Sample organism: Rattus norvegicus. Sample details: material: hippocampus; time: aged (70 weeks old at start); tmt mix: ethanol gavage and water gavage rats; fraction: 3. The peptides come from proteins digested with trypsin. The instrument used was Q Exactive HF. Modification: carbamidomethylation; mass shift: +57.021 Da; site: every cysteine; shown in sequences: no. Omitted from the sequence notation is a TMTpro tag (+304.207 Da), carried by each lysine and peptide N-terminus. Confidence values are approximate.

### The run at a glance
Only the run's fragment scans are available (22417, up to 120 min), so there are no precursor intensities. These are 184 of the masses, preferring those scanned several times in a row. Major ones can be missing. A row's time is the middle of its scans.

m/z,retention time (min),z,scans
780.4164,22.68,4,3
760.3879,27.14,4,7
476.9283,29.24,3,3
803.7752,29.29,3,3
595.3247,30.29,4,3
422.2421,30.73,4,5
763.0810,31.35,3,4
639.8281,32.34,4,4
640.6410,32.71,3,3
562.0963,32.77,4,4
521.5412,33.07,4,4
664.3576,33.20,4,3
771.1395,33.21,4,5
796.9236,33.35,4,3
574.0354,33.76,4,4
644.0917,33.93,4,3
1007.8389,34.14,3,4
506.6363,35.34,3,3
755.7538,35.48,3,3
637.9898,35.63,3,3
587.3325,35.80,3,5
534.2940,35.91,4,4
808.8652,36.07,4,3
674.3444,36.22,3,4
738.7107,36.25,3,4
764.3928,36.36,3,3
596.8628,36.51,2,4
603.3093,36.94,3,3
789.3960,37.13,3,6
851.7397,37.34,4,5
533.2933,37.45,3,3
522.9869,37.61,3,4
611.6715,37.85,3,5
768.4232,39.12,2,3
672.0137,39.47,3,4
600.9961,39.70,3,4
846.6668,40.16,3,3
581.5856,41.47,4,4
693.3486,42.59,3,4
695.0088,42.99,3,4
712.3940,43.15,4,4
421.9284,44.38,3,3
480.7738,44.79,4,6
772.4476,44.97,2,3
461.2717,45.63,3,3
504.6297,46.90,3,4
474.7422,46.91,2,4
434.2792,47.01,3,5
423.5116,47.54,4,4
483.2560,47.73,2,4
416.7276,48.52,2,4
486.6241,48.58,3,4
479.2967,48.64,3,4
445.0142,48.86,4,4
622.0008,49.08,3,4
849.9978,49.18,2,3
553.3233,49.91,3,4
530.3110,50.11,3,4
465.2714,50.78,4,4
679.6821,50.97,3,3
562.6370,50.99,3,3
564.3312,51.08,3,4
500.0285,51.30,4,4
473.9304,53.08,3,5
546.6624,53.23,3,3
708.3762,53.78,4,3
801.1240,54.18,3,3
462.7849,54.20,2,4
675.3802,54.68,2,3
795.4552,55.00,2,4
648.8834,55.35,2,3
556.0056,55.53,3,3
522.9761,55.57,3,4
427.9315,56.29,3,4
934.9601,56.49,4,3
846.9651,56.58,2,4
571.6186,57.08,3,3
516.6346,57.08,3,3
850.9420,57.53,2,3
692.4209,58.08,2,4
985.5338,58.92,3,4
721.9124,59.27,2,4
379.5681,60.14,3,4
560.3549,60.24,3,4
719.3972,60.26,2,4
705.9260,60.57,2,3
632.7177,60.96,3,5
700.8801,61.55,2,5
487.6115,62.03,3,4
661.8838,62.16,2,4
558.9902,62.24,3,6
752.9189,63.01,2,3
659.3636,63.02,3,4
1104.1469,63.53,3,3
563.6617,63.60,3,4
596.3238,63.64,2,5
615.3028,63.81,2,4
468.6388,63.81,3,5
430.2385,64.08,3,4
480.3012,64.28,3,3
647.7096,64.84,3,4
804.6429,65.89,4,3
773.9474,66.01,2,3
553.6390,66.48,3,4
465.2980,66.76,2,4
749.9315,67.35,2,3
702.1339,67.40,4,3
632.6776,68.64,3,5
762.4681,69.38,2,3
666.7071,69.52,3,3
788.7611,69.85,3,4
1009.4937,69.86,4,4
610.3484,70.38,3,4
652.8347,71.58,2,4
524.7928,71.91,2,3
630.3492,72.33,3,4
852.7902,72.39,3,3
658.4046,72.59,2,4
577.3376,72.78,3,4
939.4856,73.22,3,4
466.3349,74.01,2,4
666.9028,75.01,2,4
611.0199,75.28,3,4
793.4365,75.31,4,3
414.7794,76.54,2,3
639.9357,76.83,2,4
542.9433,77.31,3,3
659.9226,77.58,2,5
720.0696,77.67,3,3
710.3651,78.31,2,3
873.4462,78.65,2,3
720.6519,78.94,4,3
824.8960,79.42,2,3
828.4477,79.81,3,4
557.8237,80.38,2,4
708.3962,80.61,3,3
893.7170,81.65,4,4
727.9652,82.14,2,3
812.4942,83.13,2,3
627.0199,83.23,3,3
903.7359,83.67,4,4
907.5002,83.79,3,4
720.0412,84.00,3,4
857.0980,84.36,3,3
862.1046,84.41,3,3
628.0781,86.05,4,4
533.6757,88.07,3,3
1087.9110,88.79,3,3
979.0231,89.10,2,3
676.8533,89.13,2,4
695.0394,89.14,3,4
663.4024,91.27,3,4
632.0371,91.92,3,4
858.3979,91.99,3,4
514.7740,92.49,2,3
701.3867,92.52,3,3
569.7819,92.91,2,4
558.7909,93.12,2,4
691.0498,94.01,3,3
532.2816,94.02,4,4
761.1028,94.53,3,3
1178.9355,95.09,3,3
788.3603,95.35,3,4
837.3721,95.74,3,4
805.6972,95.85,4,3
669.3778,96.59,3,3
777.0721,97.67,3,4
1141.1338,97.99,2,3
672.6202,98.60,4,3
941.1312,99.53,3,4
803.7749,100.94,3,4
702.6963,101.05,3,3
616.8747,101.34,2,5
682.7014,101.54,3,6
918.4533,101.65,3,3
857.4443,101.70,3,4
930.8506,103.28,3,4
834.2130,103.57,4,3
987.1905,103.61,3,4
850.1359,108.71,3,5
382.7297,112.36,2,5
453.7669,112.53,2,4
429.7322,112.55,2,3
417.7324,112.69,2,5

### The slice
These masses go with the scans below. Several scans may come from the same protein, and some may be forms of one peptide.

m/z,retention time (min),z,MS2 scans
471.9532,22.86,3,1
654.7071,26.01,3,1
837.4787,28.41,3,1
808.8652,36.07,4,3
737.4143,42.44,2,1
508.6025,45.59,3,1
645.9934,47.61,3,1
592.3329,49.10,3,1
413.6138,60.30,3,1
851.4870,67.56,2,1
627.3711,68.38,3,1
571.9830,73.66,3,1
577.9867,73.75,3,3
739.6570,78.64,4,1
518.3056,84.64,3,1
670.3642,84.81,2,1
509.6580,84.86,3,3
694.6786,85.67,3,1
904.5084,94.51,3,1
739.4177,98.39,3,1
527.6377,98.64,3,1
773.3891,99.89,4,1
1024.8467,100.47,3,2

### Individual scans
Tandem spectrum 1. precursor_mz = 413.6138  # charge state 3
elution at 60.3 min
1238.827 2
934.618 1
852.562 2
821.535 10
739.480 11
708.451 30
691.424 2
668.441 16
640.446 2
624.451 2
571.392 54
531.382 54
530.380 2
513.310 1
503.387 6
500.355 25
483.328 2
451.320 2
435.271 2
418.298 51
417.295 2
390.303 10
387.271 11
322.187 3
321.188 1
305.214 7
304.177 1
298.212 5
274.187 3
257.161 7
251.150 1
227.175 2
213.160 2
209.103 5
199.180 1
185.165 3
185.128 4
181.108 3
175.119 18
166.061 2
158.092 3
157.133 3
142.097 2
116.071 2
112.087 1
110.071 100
Hits:
  LIHAILVR 0.99
Ions assigned: H immonium at 110.071, R-NH3 immonium at 112.087, int(AI-CO) at 157.133, y1-NH3+ at 158.092, y1+ at 175.119, int(HA-CO) at 181.108, int(AI) at 185.128, int(LV-CO) at 185.165, int(IL-CO) at 199.180, int(HA) at 209.103, int(LV) at 213.160, int(IL) at 227.175, int(IH) at 251.150, y2-NH3+ at 257.161, y2+ at 274.187, int(AIL) at 298.212, tag ion at 305.214, int(IHA) at 322.187, y3+ at 387.271, a1+ at 390.303, b1+ at 418.298, int(IHAI) at 435.271, b6++ at 483.328, y4+ at 500.355, a2+ at 503.387, b2+ at 531.382, y5+ at 571.392, a3+ at 640.446, b3+ at 668.441, y6-NH3+ at 691.424, y6+ at 708.451, b4+ at 739.480, y7+ at 821.535, b5+ at 852.562, parent+ at 1238.827

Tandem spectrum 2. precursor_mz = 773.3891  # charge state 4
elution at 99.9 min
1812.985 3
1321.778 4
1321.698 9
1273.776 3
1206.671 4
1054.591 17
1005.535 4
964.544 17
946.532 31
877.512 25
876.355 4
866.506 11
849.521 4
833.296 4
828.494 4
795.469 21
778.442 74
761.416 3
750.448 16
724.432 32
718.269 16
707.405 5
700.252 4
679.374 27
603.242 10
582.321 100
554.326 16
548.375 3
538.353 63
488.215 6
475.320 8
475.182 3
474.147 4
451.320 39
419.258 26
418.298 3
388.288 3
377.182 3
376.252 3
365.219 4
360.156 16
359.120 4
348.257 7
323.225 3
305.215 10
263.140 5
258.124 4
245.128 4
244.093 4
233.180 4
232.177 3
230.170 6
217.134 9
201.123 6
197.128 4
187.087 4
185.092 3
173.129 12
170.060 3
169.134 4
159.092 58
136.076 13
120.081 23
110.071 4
Hits:
  NYPVVSIEDPFDQDDWAAWSK 0.99
Ions assigned: F immonium at 120.081, Y immonium at 136.076, W immonium at 159.092, int(PV-CO) at 169.134, int(SI-CO) at 173.129, int(PV) at 197.128, int(SI) at 201.123, int(PF-CO) at 217.134, int(DQ) at 244.093, int(PF) at 245.128, int(WA) at 258.124, tag ion at 305.215, int(DQD) at 359.120, int(DPF) at 360.156, b1+ at 419.258, y1+ at 451.320, int(DQDD) at 474.147, int(DPFD) at 475.182, int(PFDQ) at 488.215, y2+ at 538.353, a2+ at 554.326, b2+ at 582.321, int(PFDQD) at 603.242, b3+ at 679.374, y3-NH3+ at 707.405, int(PFDQDD) at 718.269, y3+ at 724.432, a4+ at 750.448, b4-NH3+ at 761.416, b4+ at 778.442, y4+ at 795.469, a5+ at 849.521, y5+ at 866.506, b5+ at 877.512, b6-H2O+ at 946.532, b6+ at 964.544, b8+ at 1206.671, b9+ at 1321.698

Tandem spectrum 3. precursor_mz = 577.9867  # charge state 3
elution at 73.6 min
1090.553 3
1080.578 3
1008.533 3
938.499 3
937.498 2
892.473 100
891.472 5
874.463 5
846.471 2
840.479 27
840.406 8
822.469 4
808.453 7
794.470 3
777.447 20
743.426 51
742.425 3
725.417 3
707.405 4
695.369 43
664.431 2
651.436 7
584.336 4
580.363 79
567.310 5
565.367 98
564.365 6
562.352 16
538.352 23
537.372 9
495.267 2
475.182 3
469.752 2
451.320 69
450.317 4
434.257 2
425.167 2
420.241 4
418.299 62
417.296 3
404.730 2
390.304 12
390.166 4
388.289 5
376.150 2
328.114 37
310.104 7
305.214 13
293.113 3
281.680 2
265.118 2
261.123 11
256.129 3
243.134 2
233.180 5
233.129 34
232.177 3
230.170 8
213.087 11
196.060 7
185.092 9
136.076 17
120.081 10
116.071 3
Hits:
  LFPDDPYEK 0.99
Ions assigned: F immonium at 120.081, Y immonium at 136.076, int(PD-CO) at 185.092, int(PD) at 213.087, int(PY-CO) at 233.129, int(PY) at 261.123, int(YE-CO) at 265.118, y2-H2O++ at 281.680, int(YE) at 293.113, tag ion at 305.214, int(PDD) at 328.114, int(DPY) at 376.150, int(PYE) at 390.166, a1+ at 390.304, b1+ at 418.299, int(PDDP) at 425.167, y1+ at 451.320, int(FPDD) at 475.182, a2+ at 537.372, y2-H2O+ at 562.352, b2+ at 565.367, y2+ at 580.363, y3-H2O+ at 725.417, y3+ at 743.426, b4+ at 777.447, y4-H2O+ at 822.469, y4+ at 840.479, b5-H2O+ at 874.463, b5+ at 892.473, y5-H2O+ at 937.498

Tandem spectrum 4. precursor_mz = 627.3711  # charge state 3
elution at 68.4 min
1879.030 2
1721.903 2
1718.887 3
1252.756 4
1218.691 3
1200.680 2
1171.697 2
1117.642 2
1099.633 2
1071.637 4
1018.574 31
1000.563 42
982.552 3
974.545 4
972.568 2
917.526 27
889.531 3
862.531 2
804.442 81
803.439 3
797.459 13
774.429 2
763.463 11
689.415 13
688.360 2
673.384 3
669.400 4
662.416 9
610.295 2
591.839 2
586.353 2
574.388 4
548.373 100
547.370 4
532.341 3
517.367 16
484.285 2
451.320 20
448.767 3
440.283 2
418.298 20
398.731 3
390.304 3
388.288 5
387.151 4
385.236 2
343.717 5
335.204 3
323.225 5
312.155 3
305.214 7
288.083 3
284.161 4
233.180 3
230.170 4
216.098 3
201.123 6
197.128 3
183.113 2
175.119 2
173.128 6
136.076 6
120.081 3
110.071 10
Hits:
  IVGDDLTVTNPK 0.99
Ions assigned: int(TV-CO) at 173.128, int(TV-H2O) at 183.113, int(TV) at 201.123, int(TN) at 216.098, int(GDD) at 288.083, tag ion at 305.214, int(VGDD) at 387.151, a1+ at 390.304, b1+ at 418.298, y1+ at 451.320, b2+ at 517.367, y2+ at 548.373, b3+ at 574.388, y3+ at 662.416, b4+ at 689.415, y4+ at 763.463, b5+ at 804.442, y5+ at 862.531, a6+ at 889.531, b6+ at 917.526, b7-H2O+ at 1000.563, b7+ at 1018.574, b8-H2O+ at 1099.633, b8+ at 1117.642, b9-H2O+ at 1200.680, b9+ at 1218.691

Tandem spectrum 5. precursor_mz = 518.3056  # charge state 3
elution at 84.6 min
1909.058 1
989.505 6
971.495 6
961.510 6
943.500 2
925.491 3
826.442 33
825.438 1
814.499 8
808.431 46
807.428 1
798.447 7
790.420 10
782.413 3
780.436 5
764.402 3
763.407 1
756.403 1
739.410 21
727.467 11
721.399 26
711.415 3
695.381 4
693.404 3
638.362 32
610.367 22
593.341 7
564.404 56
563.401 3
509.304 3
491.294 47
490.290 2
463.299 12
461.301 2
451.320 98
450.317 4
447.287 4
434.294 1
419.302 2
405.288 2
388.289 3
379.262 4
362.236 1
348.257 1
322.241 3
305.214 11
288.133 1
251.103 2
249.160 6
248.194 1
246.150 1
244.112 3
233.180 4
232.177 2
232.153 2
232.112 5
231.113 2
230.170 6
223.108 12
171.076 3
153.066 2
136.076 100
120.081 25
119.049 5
Hits:
  WFTSYLK 0.99
Ions assigned: F immonium at 120.081, Y immonium at 136.076, int(SY-CO) at 223.108, int(SY) at 251.103, tag ion at 305.214, y1-NH3+ at 434.294, y1+ at 451.320, a1+ at 463.299, b1+ at 491.294, y2+ at 564.404, a2+ at 610.367, b2+ at 638.362, a3+ at 711.415, b3-H2O+ at 721.399, y3+ at 727.467, b3+ at 739.410, a4+ at 798.447, b4-H2O+ at 808.431, y4+ at 814.499, b4+ at 826.442, a5+ at 961.510, b5-H2O+ at 971.495, b5+ at 989.505

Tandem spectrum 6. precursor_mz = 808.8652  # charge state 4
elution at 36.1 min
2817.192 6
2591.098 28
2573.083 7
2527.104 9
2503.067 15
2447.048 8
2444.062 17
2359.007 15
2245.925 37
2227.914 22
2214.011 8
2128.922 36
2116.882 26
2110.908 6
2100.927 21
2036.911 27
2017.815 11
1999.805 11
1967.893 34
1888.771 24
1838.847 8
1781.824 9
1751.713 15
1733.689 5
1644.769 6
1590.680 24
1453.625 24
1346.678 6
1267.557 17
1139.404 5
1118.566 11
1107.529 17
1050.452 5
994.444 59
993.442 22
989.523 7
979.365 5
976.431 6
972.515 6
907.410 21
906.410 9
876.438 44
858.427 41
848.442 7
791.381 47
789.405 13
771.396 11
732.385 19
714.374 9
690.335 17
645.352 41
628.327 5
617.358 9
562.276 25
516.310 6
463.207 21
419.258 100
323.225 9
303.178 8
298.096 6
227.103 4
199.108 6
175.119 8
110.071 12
Hits:
  NPESGSIEVEHCHGECISDTQVCGAR 0.99
Ions assigned: H immonium at 110.071, y1+ at 175.119, int(PE-CO) at 199.108, int(PE) at 227.103, int(HC) at 298.096, y3+ at 303.178, b1+ at 419.258, y4+ at 463.207, b2+ at 516.310, y5+ at 562.276, a3+ at 617.358, b3-NH3+ at 628.327, b3+ at 645.352, y6+ at 690.335, b4-H2O+ at 714.374, b4+ at 732.385, b5-H2O+ at 771.396, b5+ at 789.405, y7+ at 791.381, a6+ at 848.442, b6-H2O+ at 858.427, b6+ at 876.438, y8+ at 906.410, b7+ at 989.523, y9+ at 993.442, b8+ at 1118.566, b10+ at 1346.678

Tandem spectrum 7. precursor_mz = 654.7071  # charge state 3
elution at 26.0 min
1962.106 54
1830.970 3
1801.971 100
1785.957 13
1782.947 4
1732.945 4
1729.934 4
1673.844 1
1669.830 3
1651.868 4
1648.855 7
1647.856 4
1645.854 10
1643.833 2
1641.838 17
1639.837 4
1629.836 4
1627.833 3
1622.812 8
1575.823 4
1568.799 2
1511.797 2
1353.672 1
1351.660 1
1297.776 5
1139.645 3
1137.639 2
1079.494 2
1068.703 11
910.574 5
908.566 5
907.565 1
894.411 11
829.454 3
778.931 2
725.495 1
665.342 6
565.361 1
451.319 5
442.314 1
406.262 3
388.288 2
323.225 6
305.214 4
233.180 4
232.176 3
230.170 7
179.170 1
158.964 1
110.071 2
Hits:
  TSGDNDGQKK 0.90
Ions assigned: tag ion at 305.214, b1+ at 406.262, y2++ at 442.314, y1+ at 451.319, b4+ at 665.342, y9++ at 778.931, b6+ at 894.411, y4+ at 1068.703, b8+ at 1079.494, y6+ at 1297.776, b9+ at 1511.797, parent+ at 1962.106

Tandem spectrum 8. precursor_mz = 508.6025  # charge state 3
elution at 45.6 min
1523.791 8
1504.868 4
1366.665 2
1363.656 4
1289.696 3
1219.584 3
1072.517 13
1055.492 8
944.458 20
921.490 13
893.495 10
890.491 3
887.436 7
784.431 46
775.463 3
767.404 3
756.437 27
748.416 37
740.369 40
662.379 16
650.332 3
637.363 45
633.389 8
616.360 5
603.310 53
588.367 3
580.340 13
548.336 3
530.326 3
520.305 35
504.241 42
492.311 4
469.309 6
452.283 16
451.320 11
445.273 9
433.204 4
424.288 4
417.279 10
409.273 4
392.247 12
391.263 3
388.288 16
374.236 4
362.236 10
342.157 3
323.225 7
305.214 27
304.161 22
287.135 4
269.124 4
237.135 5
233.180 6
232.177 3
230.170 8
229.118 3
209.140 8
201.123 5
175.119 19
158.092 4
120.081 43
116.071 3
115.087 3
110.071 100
Hits:
  FQGFHVAEER 0.99
Ions assigned: H immonium at 110.071, F immonium at 120.081, y1-NH3+ at 158.092, y1+ at 175.119, int(HV-CO) at 209.140, int(HV) at 237.135, y2-NH3+ at 287.135, y2+ at 304.161, tag ion at 305.214, int(GFH) at 342.157, a1+ at 424.288, y3+ at 433.204, b1+ at 452.283, y4+ at 504.241, b2+ at 580.340, y5+ at 603.310, b3+ at 637.363, y6+ at 740.369, a4+ at 756.437, b4-NH3+ at 767.404, b4+ at 784.431, y7+ at 887.436, a5+ at 893.495, b5+ at 921.490, y8+ at 944.458, y9-NH3+ at 1055.492, y9+ at 1072.517, parent+ at 1523.791

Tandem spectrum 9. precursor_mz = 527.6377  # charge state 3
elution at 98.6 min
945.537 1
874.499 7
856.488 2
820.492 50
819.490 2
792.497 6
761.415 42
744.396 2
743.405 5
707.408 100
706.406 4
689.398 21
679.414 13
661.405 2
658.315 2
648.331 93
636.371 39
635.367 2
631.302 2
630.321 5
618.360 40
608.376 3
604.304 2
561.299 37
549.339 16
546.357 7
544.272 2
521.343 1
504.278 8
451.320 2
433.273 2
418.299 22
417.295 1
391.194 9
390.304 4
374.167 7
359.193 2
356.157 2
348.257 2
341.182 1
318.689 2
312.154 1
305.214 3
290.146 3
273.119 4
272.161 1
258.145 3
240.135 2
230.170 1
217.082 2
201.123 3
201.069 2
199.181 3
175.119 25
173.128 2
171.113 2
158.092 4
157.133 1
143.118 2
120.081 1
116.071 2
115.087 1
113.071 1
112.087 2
Hits:
  LMSALLSGLTDR 0.99
Ions assigned: R-NH3 immonium at 112.087, int(GL-CO) at 143.118, y1-NH3+ at 158.092, int(GL) at 171.113, int(LS-CO) at 173.128, y1+ at 175.119, int(LS) at 201.123, int(TD) at 217.082, int(LSG-H2O) at 240.135, int(LSG) at 258.145, int(SAL) at 272.161, y2-NH3+ at 273.119, y2+ at 290.146, tag ion at 305.214, int(SGLT) at 359.193, y3-NH3+ at 374.167, a1+ at 390.304, y3+ at 391.194, b1+ at 418.299, y4+ at 504.278, a2+ at 521.343, y5-NH3+ at 544.272, b2+ at 549.339, y5+ at 561.299, a3+ at 608.376, b3-H2O+ at 618.360, y6-H2O+ at 630.321, y6-NH3+ at 631.302, b3+ at 636.371, y6+ at 648.331, a4+ at 679.414, b4-H2O+ at 689.398, b4+ at 707.408, y7-H2O+ at 743.405, y7-NH3+ at 744.396, y7+ at 761.415, a5+ at 792.497, b5+ at 820.492, y8-H2O+ at 856.488, y8+ at 874.499, y9+ at 945.537

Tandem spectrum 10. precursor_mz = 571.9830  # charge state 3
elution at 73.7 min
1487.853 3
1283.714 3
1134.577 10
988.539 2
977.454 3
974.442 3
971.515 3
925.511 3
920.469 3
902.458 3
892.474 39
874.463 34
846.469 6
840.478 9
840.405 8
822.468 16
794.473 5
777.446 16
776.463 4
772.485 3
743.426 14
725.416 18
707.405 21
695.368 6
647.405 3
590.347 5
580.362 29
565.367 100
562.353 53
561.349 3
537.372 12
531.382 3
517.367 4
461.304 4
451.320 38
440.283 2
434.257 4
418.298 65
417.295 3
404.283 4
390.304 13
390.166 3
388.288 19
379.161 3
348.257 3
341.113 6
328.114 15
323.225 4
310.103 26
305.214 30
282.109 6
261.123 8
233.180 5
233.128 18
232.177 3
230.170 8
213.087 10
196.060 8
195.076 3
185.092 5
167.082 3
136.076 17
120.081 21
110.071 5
Relative to scan 3, this peptide measures about 18.01 Da lighter. Recurring here: that scan's b1+, b2+, b4+, y1+, y2+, y3+ and y4+. Moved by the same mass: scan 3's b5+ to 874.463.
Hits:
  LFPDD(-h2o)PYEK 0.80
Ions assigned: F immonium at 120.081, Y immonium at 136.076, int(D(-h2o)P-CO) at 167.082, int(PD-CO) at 185.092, int(D(-h2o)P) at 195.076, int(PD) at 213.087, int(PY-CO) at 233.128, int(PY) at 261.123, tag ion at 305.214, int(PDD(-h2o)) at 310.103, int(PYE) at 390.166, a1+ at 390.304, b1+ at 418.298, y1+ at 451.320, a2+ at 537.372, y2-H2O+ at 562.353, b2+ at 565.367, y2+ at 580.362, y3-H2O+ at 725.416, y3+ at 743.426, b4+ at 777.446, y4-H2O+ at 822.468, y4+ at 840.478, a5+ at 846.469, b5+ at 874.463, y5-NH3+ at 920.469, b6+ at 971.515, b7+ at 1134.577

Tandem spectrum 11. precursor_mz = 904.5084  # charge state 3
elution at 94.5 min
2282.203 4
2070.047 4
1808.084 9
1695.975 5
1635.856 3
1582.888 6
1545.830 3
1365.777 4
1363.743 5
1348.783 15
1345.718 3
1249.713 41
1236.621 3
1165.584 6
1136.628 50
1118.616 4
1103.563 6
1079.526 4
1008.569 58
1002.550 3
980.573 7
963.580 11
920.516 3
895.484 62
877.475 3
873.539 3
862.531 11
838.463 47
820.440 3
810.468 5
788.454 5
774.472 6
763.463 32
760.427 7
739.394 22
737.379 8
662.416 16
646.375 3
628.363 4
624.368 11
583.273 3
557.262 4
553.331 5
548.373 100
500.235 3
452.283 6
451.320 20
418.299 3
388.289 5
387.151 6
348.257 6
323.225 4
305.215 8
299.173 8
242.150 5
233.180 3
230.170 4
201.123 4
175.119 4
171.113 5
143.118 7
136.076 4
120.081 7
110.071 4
Against scan 4, this peptide measures about 831.41 Da heavier. The peaks in common include scan 4's y1+, y2+, y3+, y4+ and y5+. Shifted by that mass: that scan's b1+ to 1249.713 (b9+ here), b2+ to 1348.783 (b10+ here), b5+ to 1635.856 (b13+ here).
Hits:
  FTAN(deam)VGIQIVGDDLTVTNPK 0.99
Ions assigned: F immonium at 120.081, int(GI-CO) at 143.118, int(GI) at 171.113, int(TV) at 201.123, int(IQ) at 242.150, int(GIQ) at 299.173, tag ion at 305.215, int(VGDD) at 387.151, y1+ at 451.320, b1+ at 452.283, y2+ at 548.373, b2+ at 553.331, b3+ at 624.368, y3+ at 662.416, b4+ at 739.394, y4+ at 763.463, y12++ at 788.454, a5+ at 810.468, b5+ at 838.463, y5+ at 862.531, b6-H2O+ at 877.475, b6+ at 895.484, y6+ at 963.580, a7+ at 980.573, b7+ at 1008.569, b8-H2O+ at 1118.616, b8+ at 1136.628, b9+ at 1249.713, y10-H2O+ at 1345.718, b10+ at 1348.783, y10+ at 1363.743, b13+ at 1635.856

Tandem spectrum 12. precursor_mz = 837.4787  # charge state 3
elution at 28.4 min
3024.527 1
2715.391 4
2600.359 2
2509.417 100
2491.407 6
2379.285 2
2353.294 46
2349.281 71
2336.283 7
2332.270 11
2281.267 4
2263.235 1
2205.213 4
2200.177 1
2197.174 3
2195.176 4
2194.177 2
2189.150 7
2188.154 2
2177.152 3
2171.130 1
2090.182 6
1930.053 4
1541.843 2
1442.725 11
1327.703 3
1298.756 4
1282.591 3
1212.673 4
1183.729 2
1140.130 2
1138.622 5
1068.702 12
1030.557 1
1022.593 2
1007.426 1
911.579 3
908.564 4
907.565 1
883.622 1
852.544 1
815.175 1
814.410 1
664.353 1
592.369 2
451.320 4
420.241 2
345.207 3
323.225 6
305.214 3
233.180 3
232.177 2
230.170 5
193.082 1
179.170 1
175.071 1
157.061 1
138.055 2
Relative to scan 7, the neutral mass is about 548.31 Da heavier. Recurring here: scan 7's y1+ and y4+. Moved by the same mass: scan 7's b6+ to 1442.725 (b8+ here).
Hits:
  DKTSGDN(deam)DGQKK 0.90
Ions assigned: tag ion at 305.214, b1+ at 420.241, y1+ at 451.320, y5++ at 592.369, b7++ at 664.353, b10++ at 814.410, b2+ at 852.544, y2+ at 883.622, b11++ at 1030.557, y4+ at 1068.702, y5+ at 1183.729, b6+ at 1212.673, y6+ at 1298.756, b7+ at 1327.703, b8+ at 1442.725

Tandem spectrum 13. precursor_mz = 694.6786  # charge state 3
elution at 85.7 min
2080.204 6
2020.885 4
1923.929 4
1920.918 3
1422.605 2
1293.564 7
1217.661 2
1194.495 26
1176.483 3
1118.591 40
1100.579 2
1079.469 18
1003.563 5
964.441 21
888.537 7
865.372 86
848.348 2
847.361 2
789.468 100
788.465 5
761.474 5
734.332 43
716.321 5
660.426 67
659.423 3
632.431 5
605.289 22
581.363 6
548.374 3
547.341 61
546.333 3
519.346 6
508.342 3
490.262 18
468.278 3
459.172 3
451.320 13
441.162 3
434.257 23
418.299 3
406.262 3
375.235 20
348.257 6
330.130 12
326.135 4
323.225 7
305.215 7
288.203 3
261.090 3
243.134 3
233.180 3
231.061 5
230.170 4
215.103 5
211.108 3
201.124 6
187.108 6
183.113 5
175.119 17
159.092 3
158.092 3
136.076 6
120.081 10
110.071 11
Hits:
  ELIEVDDVMEDDSLR 0.99
Ions assigned: y1-NH3+ at 158.092, y1+ at 175.119, int(SL-H2O) at 183.113, int(VD-CO) at 187.108, int(SL) at 201.124, int(VD) at 215.103, int(DD) at 231.061, int(IE) at 243.134, int(ME) at 261.090, y2+ at 288.203, tag ion at 305.215, int(VDD) at 330.130, y3+ at 375.235, a1+ at 406.262, b1+ at 434.257, int(EVDD) at 459.172, y4+ at 490.262, a2+ at 519.346, b2+ at 547.341, y5+ at 605.289, a3+ at 632.431, b3+ at 660.426, y6-H2O+ at 716.321, y6+ at 734.332, a4+ at 761.474, b4+ at 789.468, y7-H2O+ at 847.361, y7-NH3+ at 848.348, y7+ at 865.372, b5+ at 888.537, y8+ at 964.441, b6+ at 1003.563, y9+ at 1079.469, b7-H2O+ at 1100.579, b7+ at 1118.591, y10-H2O+ at 1176.483, y10+ at 1194.495, b8+ at 1217.661, y11+ at 1293.564, y12+ at 1422.605

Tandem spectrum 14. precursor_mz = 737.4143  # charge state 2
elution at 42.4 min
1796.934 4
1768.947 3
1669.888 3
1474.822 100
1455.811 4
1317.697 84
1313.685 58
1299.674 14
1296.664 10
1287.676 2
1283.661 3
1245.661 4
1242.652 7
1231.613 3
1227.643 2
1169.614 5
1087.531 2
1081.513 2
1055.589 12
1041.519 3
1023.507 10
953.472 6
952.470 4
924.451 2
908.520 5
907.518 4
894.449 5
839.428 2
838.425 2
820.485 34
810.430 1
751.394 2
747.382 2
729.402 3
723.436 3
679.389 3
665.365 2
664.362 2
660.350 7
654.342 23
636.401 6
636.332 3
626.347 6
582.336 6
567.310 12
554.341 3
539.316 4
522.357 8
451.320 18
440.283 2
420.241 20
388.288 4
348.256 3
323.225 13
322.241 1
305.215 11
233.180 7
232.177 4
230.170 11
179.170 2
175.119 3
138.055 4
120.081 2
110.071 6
Hits:
  DFSPSNAK 0.99
Ions assigned: F immonium at 120.081, tag ion at 305.215, b1+ at 420.241, y1+ at 451.320, y2+ at 522.357, a2+ at 539.316, b2+ at 567.310, a3+ at 626.347, b3-H2O+ at 636.332, y3+ at 636.401, b3+ at 654.342, y4+ at 723.436, b4+ at 751.394, a5+ at 810.430, y5+ at 820.485, b5+ at 838.425, y6+ at 907.518, b6+ at 952.470, b7+ at 1023.507

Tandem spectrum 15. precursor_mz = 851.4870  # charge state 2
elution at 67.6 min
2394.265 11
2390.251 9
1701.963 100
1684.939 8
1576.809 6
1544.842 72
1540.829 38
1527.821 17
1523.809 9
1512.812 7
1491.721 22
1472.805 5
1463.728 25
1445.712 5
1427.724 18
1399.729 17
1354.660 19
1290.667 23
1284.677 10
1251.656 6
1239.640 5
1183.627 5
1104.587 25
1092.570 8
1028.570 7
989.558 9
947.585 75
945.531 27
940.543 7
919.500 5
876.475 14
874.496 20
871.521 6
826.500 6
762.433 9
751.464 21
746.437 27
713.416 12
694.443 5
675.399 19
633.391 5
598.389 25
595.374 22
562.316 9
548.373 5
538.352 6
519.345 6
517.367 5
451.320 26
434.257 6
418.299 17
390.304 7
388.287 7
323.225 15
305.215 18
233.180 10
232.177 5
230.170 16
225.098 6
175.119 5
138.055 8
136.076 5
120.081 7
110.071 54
Hits:
  LTNENLDFK 0.99
Ions assigned: F immonium at 120.081, tag ion at 305.215, a1+ at 390.304, b1+ at 418.299, y1+ at 451.320, b2+ at 519.345, y2+ at 598.389, b3+ at 633.391, y3+ at 713.416, b4+ at 762.433, y4+ at 826.500, b5+ at 876.475, y5+ at 940.543, b6+ at 989.558, b7+ at 1104.587, y7+ at 1183.627, b8+ at 1251.656, y8+ at 1284.677, parent+ at 1701.963
Probable co-eluting peptide: EQLAQAM(ox)FDHIPVGVGSK (3+), giving y2+ at 538.352, b2+ at 562.316, y3+ at 595.374, b3+ at 675.399, y4+ at 694.443, b4+ at 746.437, y5+ at 751.464, b5+ at 874.496, b6+ at 945.531, y7+ at 947.585, b7+ at 1092.570, b8+ at 1239.640, b9+ at 1354.660, b10+ at 1491.721

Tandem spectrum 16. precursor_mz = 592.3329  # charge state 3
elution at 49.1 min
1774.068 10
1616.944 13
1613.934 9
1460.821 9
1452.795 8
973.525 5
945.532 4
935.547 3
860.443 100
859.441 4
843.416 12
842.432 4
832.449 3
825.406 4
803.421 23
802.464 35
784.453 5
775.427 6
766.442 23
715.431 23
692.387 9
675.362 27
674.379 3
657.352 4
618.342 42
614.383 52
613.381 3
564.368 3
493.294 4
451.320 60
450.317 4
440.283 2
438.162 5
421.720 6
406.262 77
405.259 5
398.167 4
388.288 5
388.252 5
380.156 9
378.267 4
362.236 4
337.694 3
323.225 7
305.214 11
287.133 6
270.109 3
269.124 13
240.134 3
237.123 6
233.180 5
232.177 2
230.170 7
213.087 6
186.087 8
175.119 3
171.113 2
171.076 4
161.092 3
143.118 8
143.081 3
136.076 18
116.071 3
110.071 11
Hits:
  TPDGQGLSTYK 0.99
Ions assigned: Y immonium at 136.076, int(GL-CO) at 143.118, int(GL) at 171.113, int(GQ) at 186.087, int(PD) at 213.087, int(PDG) at 270.109, tag ion at 305.214, a1+ at 378.267, int(PDGQ) at 398.167, b1+ at 406.262, y1+ at 451.320, y2+ at 614.383, b3+ at 618.342, b4-H2O+ at 657.352, b4+ at 675.362, y3+ at 715.431, a5+ at 775.427, y4-H2O+ at 784.453, y4+ at 802.464, b5+ at 803.421, a6+ at 832.449, b6-H2O+ at 842.432, b6-NH3+ at 843.416, b6+ at 860.443, a7+ at 945.532, b7+ at 973.525

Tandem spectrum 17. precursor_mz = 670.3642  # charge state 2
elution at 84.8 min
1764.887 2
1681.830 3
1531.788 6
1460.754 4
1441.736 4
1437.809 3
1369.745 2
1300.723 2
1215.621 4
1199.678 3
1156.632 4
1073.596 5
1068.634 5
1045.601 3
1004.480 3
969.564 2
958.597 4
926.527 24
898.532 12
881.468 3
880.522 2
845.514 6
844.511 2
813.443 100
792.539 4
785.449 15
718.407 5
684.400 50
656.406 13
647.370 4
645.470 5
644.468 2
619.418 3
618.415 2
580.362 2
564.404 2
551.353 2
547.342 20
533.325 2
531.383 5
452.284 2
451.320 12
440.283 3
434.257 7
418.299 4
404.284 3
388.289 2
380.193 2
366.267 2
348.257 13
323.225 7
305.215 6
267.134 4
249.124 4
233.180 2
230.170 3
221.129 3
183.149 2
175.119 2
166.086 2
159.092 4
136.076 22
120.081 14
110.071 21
Hits:
  ELHEIFTF 0.99
Ions assigned: H immonium at 110.071, F immonium at 120.081, y1+ at 166.086, y2-H2O+ at 249.124, y2+ at 267.134, tag ion at 305.215, int(LHE) at 380.193, b1+ at 434.257, b2+ at 547.342, a3+ at 656.406, b3+ at 684.400, a4+ at 785.449, b4+ at 813.443, a5+ at 898.532, b5+ at 926.527, a6+ at 1045.601, b6+ at 1073.596, b7-H2O+ at 1156.632

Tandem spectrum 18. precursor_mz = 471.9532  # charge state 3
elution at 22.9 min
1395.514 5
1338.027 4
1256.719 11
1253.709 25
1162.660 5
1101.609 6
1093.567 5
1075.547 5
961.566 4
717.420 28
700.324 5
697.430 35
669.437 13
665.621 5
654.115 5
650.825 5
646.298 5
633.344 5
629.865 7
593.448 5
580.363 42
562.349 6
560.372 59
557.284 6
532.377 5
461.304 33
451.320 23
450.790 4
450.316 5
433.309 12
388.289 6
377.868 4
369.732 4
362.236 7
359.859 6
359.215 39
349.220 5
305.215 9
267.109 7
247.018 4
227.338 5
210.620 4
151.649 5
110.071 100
Hits:
  GVVHHEK 0.99
Ions assigned: H immonium at 110.071, int(HE) at 267.109, tag ion at 305.215, b4++ at 349.220, y3++ at 359.215, b1+ at 362.236, a2+ at 433.309, y1+ at 451.320, b2+ at 461.304, a3+ at 532.377, b3+ at 560.372, y2-H2O+ at 562.349, y2+ at 580.363, a4+ at 669.437, b4+ at 697.430, y3+ at 717.420

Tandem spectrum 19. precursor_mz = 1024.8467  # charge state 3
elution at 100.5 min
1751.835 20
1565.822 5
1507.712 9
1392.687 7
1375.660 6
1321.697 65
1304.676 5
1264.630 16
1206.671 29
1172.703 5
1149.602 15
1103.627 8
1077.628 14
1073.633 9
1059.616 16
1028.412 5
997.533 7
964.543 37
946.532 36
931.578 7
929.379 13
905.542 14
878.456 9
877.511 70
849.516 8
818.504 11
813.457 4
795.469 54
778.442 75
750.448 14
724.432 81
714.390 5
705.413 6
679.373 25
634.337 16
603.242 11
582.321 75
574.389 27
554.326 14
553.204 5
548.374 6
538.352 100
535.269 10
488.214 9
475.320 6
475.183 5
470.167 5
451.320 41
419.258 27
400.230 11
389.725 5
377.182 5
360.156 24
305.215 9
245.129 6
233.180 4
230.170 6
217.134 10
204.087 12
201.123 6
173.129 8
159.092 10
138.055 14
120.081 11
Against scan 2, the neutral mass is about 18.01 Da lighter. The peaks in common include that scan's b5+, b6+, b8+, b9+, y1+, y2+, y3+ and y4+.
Hits:
  NYPVVSIEDPFDQDD(-h2o)WAAWSK 0.85
Ions assigned: F immonium at 120.081, W immonium at 159.092, int(SI-CO) at 173.129, int(SI) at 201.123, int(PF-CO) at 217.134, int(PF) at 245.129, tag ion at 305.215, int(DPF) at 360.156, y4-NH3++ at 389.725, b1+ at 419.258, y1+ at 451.320, int(DD(-h2o)WA) at 470.167, int(DPFD) at 475.183, int(PFDQ) at 488.214, y2+ at 538.352, a2+ at 554.326, b2+ at 582.321, int(PFDQD) at 603.242, b3+ at 679.373, y3+ at 724.432, a4+ at 750.448, b4+ at 778.442, y4+ at 795.469, a5+ at 849.516, b5+ at 877.511, b6-H2O+ at 946.532, b6+ at 964.543, b7-H2O+ at 1059.616, b7+ at 1077.628, y7+ at 1149.602, b8+ at 1206.671, y8+ at 1264.630, b9-NH3+ at 1304.676, b9+ at 1321.697, y9-NH3+ at 1375.660, y9+ at 1392.687, y10+ at 1507.712, b11+ at 1565.822, y12+ at 1751.835

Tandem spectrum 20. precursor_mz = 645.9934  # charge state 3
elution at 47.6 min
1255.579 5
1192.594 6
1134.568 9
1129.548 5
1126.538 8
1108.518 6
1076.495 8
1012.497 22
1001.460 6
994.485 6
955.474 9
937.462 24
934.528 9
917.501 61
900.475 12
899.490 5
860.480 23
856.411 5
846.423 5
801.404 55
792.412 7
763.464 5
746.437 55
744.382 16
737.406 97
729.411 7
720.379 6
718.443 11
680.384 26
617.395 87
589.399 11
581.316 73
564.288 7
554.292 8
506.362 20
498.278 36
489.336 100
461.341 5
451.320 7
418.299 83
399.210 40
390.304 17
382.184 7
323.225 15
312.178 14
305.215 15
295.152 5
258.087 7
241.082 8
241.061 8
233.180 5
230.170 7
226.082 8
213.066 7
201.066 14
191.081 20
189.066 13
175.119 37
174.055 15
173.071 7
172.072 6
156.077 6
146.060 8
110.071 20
Hits:
  LAQENGW(diox)GVM(ox)VSHR 0.90
Ions assigned: H immonium at 110.071, int(NG) at 172.072, y1+ at 175.119, y2-NH3+ at 295.152, tag ion at 305.215, y2+ at 312.178, y3-NH3+ at 382.184, a1+ at 390.304, y3+ at 399.210, b1+ at 418.299, a2+ at 461.341, b2+ at 489.336, y4+ at 498.278, y5-CH4SO+ at 581.316, a3+ at 589.399, b3+ at 617.395, y6-CH4SO+ at 680.384, a4+ at 718.443, b4-NH3+ at 729.411, y7-CH4SO+ at 737.406, y6+ at 744.382, b4+ at 746.437, y7+ at 801.404, b5+ at 860.480, b6-H2O+ at 899.490, b6-NH3+ at 900.475, b6+ at 917.501, y8-CH4SO+ at 955.474, y8-H2O+ at 1001.460, y9-CH4SO+ at 1012.497, y9+ at 1076.495, y10-CH4SO+ at 1126.538, b8+ at 1192.594, y11-CH4SO+ at 1255.579

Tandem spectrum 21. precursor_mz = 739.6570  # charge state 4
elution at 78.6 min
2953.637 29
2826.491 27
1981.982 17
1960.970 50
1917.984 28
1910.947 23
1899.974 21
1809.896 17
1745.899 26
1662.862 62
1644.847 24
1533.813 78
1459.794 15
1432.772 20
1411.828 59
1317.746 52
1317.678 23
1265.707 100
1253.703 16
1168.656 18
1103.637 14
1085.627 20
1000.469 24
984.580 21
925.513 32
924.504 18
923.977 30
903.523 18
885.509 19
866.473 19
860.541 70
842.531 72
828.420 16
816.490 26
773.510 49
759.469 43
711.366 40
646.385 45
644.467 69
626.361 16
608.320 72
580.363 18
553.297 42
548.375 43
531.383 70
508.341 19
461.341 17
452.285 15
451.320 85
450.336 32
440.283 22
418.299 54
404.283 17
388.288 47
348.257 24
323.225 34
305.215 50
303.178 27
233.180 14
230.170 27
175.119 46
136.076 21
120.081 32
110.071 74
Hits:
  LLIESLATM(ox)ETDNRPELQEK with an M+1 precursor 0.99
Ions assigned: tag ion at 305.215, b1+ at 418.299, y1+ at 451.320, b2+ at 531.383, y2+ at 580.363, b3+ at 644.467, b4+ at 773.510, b5-H2O+ at 842.531, b5+ at 860.541, y8+ at 1317.746, y9+ at 1432.772, y10+ at 1533.813, y11-H2O+ at 1644.847, y11+ at 1662.862, y12-CH4SO+ at 1745.899, y12+ at 1809.896, y13+ at 1910.947, y14-CH4SO+ at 1917.984, y14+ at 1981.982

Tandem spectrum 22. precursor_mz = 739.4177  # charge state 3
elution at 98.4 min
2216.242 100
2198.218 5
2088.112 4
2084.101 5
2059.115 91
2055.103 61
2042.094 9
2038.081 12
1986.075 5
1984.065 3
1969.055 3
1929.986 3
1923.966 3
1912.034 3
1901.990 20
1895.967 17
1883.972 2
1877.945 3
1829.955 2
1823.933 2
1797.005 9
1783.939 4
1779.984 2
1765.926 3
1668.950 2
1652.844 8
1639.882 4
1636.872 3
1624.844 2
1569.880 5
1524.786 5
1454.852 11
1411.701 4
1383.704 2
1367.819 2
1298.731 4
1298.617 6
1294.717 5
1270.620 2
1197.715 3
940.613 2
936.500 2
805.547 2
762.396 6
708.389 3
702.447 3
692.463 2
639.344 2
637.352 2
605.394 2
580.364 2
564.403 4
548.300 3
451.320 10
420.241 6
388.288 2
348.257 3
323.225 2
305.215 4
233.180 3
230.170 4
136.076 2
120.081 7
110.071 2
Hits:
  DQVDSAVQELLQLK + a sodium ion in place of a proton (+21.982 Da) (site open) 0.90
Ions assigned: tag ion at 305.215, b1+ at 420.241, y1+ at 451.320, b2+ at 548.300, y2+ at 564.403, y3+ at 692.463, b4+ at 762.396, y4+ at 805.547, y7+ at 1197.715, a9+ at 1270.620, b9+ at 1298.617, y9+ at 1367.819, a10+ at 1383.704, b10+ at 1411.701, y10+ at 1454.852, b11+ at 1524.786, y11+ at 1569.880, a12+ at 1624.844, b12+ at 1652.844, y12+ at 1668.950, b13+ at 1765.926, y13-NH3+ at 1779.984, y13+ at 1797.005, parent+ at 2216.242

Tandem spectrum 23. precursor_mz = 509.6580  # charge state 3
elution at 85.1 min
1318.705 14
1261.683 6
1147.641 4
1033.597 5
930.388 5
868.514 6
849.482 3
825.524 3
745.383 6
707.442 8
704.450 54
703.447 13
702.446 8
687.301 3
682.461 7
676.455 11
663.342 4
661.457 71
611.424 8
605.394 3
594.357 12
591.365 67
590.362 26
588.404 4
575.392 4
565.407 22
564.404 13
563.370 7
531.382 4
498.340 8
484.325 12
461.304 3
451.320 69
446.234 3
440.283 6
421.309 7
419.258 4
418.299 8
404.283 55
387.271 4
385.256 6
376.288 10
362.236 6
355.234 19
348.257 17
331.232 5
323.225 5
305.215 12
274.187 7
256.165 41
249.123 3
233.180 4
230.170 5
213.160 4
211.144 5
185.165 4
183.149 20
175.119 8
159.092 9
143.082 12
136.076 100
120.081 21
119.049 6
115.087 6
Hits:
  VWIYPIK 0.99
Ions assigned: Y immonium at 136.076, W immonium at 159.092, int(PI-CO) at 183.149, int(PI) at 211.144, tag ion at 305.215, y3++ at 331.232, a1+ at 376.288, b1+ at 404.283, y1+ at 451.320, y2+ at 564.404, b2+ at 590.362, y3+ at 661.457, b3+ at 703.447

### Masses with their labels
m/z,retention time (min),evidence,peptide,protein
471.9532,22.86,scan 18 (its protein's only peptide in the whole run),GVVHHEK,Ptprg (rests on one peptide)
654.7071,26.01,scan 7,TSGDNDGQKK,Pcp4
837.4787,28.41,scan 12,DKTSGDN(deam)DGQKK,Pcp4
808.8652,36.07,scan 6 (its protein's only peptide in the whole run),NPESGSIEVEHCHGECISDTQVCGAR,Wdr54 (rests on one peptide)
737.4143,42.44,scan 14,DFSPSNAK,Vgf
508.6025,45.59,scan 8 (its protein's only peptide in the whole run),FQGFHVAEER,Plcb4 (rests on one peptide)
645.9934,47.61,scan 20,LAQENGW(diox)GVM(ox)VSHR,Eno2
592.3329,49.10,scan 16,TPDGQGLSTYK,Ecpas
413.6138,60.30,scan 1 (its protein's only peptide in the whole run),LIHAILVR,Mtcl2 (rests on one peptide)
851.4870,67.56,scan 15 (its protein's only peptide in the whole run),LTNENLDFK,Myo5b (rests on one peptide)
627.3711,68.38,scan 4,IVGDDLTVTNPK,Eno2 (or a close relative)
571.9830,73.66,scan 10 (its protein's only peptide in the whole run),LFPDD(-h2o)PYEK (uncertain),"Gsto1, if the peptide is right (rests on one peptide)"
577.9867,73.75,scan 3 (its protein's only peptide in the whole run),LFPDDPYEK,Gsto1 (rests on one peptide)
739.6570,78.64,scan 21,LLIESLATM(ox)ETDNRPELQEK with an M+1 precursor,Ecpas
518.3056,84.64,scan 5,WFTSYLK,Mtarc2
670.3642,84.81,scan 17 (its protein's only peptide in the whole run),ELHEIFTF,Stx4 (rests on one peptide)
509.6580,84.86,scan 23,VWIYPIK,Mtarc2
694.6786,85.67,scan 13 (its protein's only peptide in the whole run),ELIEVDDVMEDDSLR,Gpn3 (rests on one peptide)
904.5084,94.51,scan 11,FTAN(deam)VGIQIVGDDLTVTNPK,Eno2
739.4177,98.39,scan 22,DQVDSAVQELLQLK with a sodium ion in place of a proton (+21.982 Da) (unlocalised),Eprs1
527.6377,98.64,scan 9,LMSALLSGLTDR,Ecpas
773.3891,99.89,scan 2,NYPVVSIEDPFDQDDWAAWSK,Eno2
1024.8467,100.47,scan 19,NYPVVSIEDPFDQDD(-h2o)WAAWSK,Eno2

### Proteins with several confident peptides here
- Scans 2, 4, 11, 19 and 20: 4 peptides of Gamma-enolase (Eno2, P07323). These scans cover residues 286-326 and 359-372 of its 434 residues. 1 of the peptides could also come from a close relative.
- Scans 5 and 23: 2 peptides of Mitochondrial amidoxime reducing component 2 (Mtarc2, O88994). These scans cover residues 60-66 and 167-173 of its 338 residues.
- Scans 7 and 12: 2 peptides of Calmodulin regulator protein PCP4 (Pcp4, P63055). These scans cover residues 14-25 of its 62 residues.
- Scans 9, 16 and 21: 3 peptides of Ecm29 proteasome adaptor and scaffold (Ecpas, A0A8I6A123). These scans cover residues 1096-1106, 1440-1451 and 1853-1872 of its 1884 residues.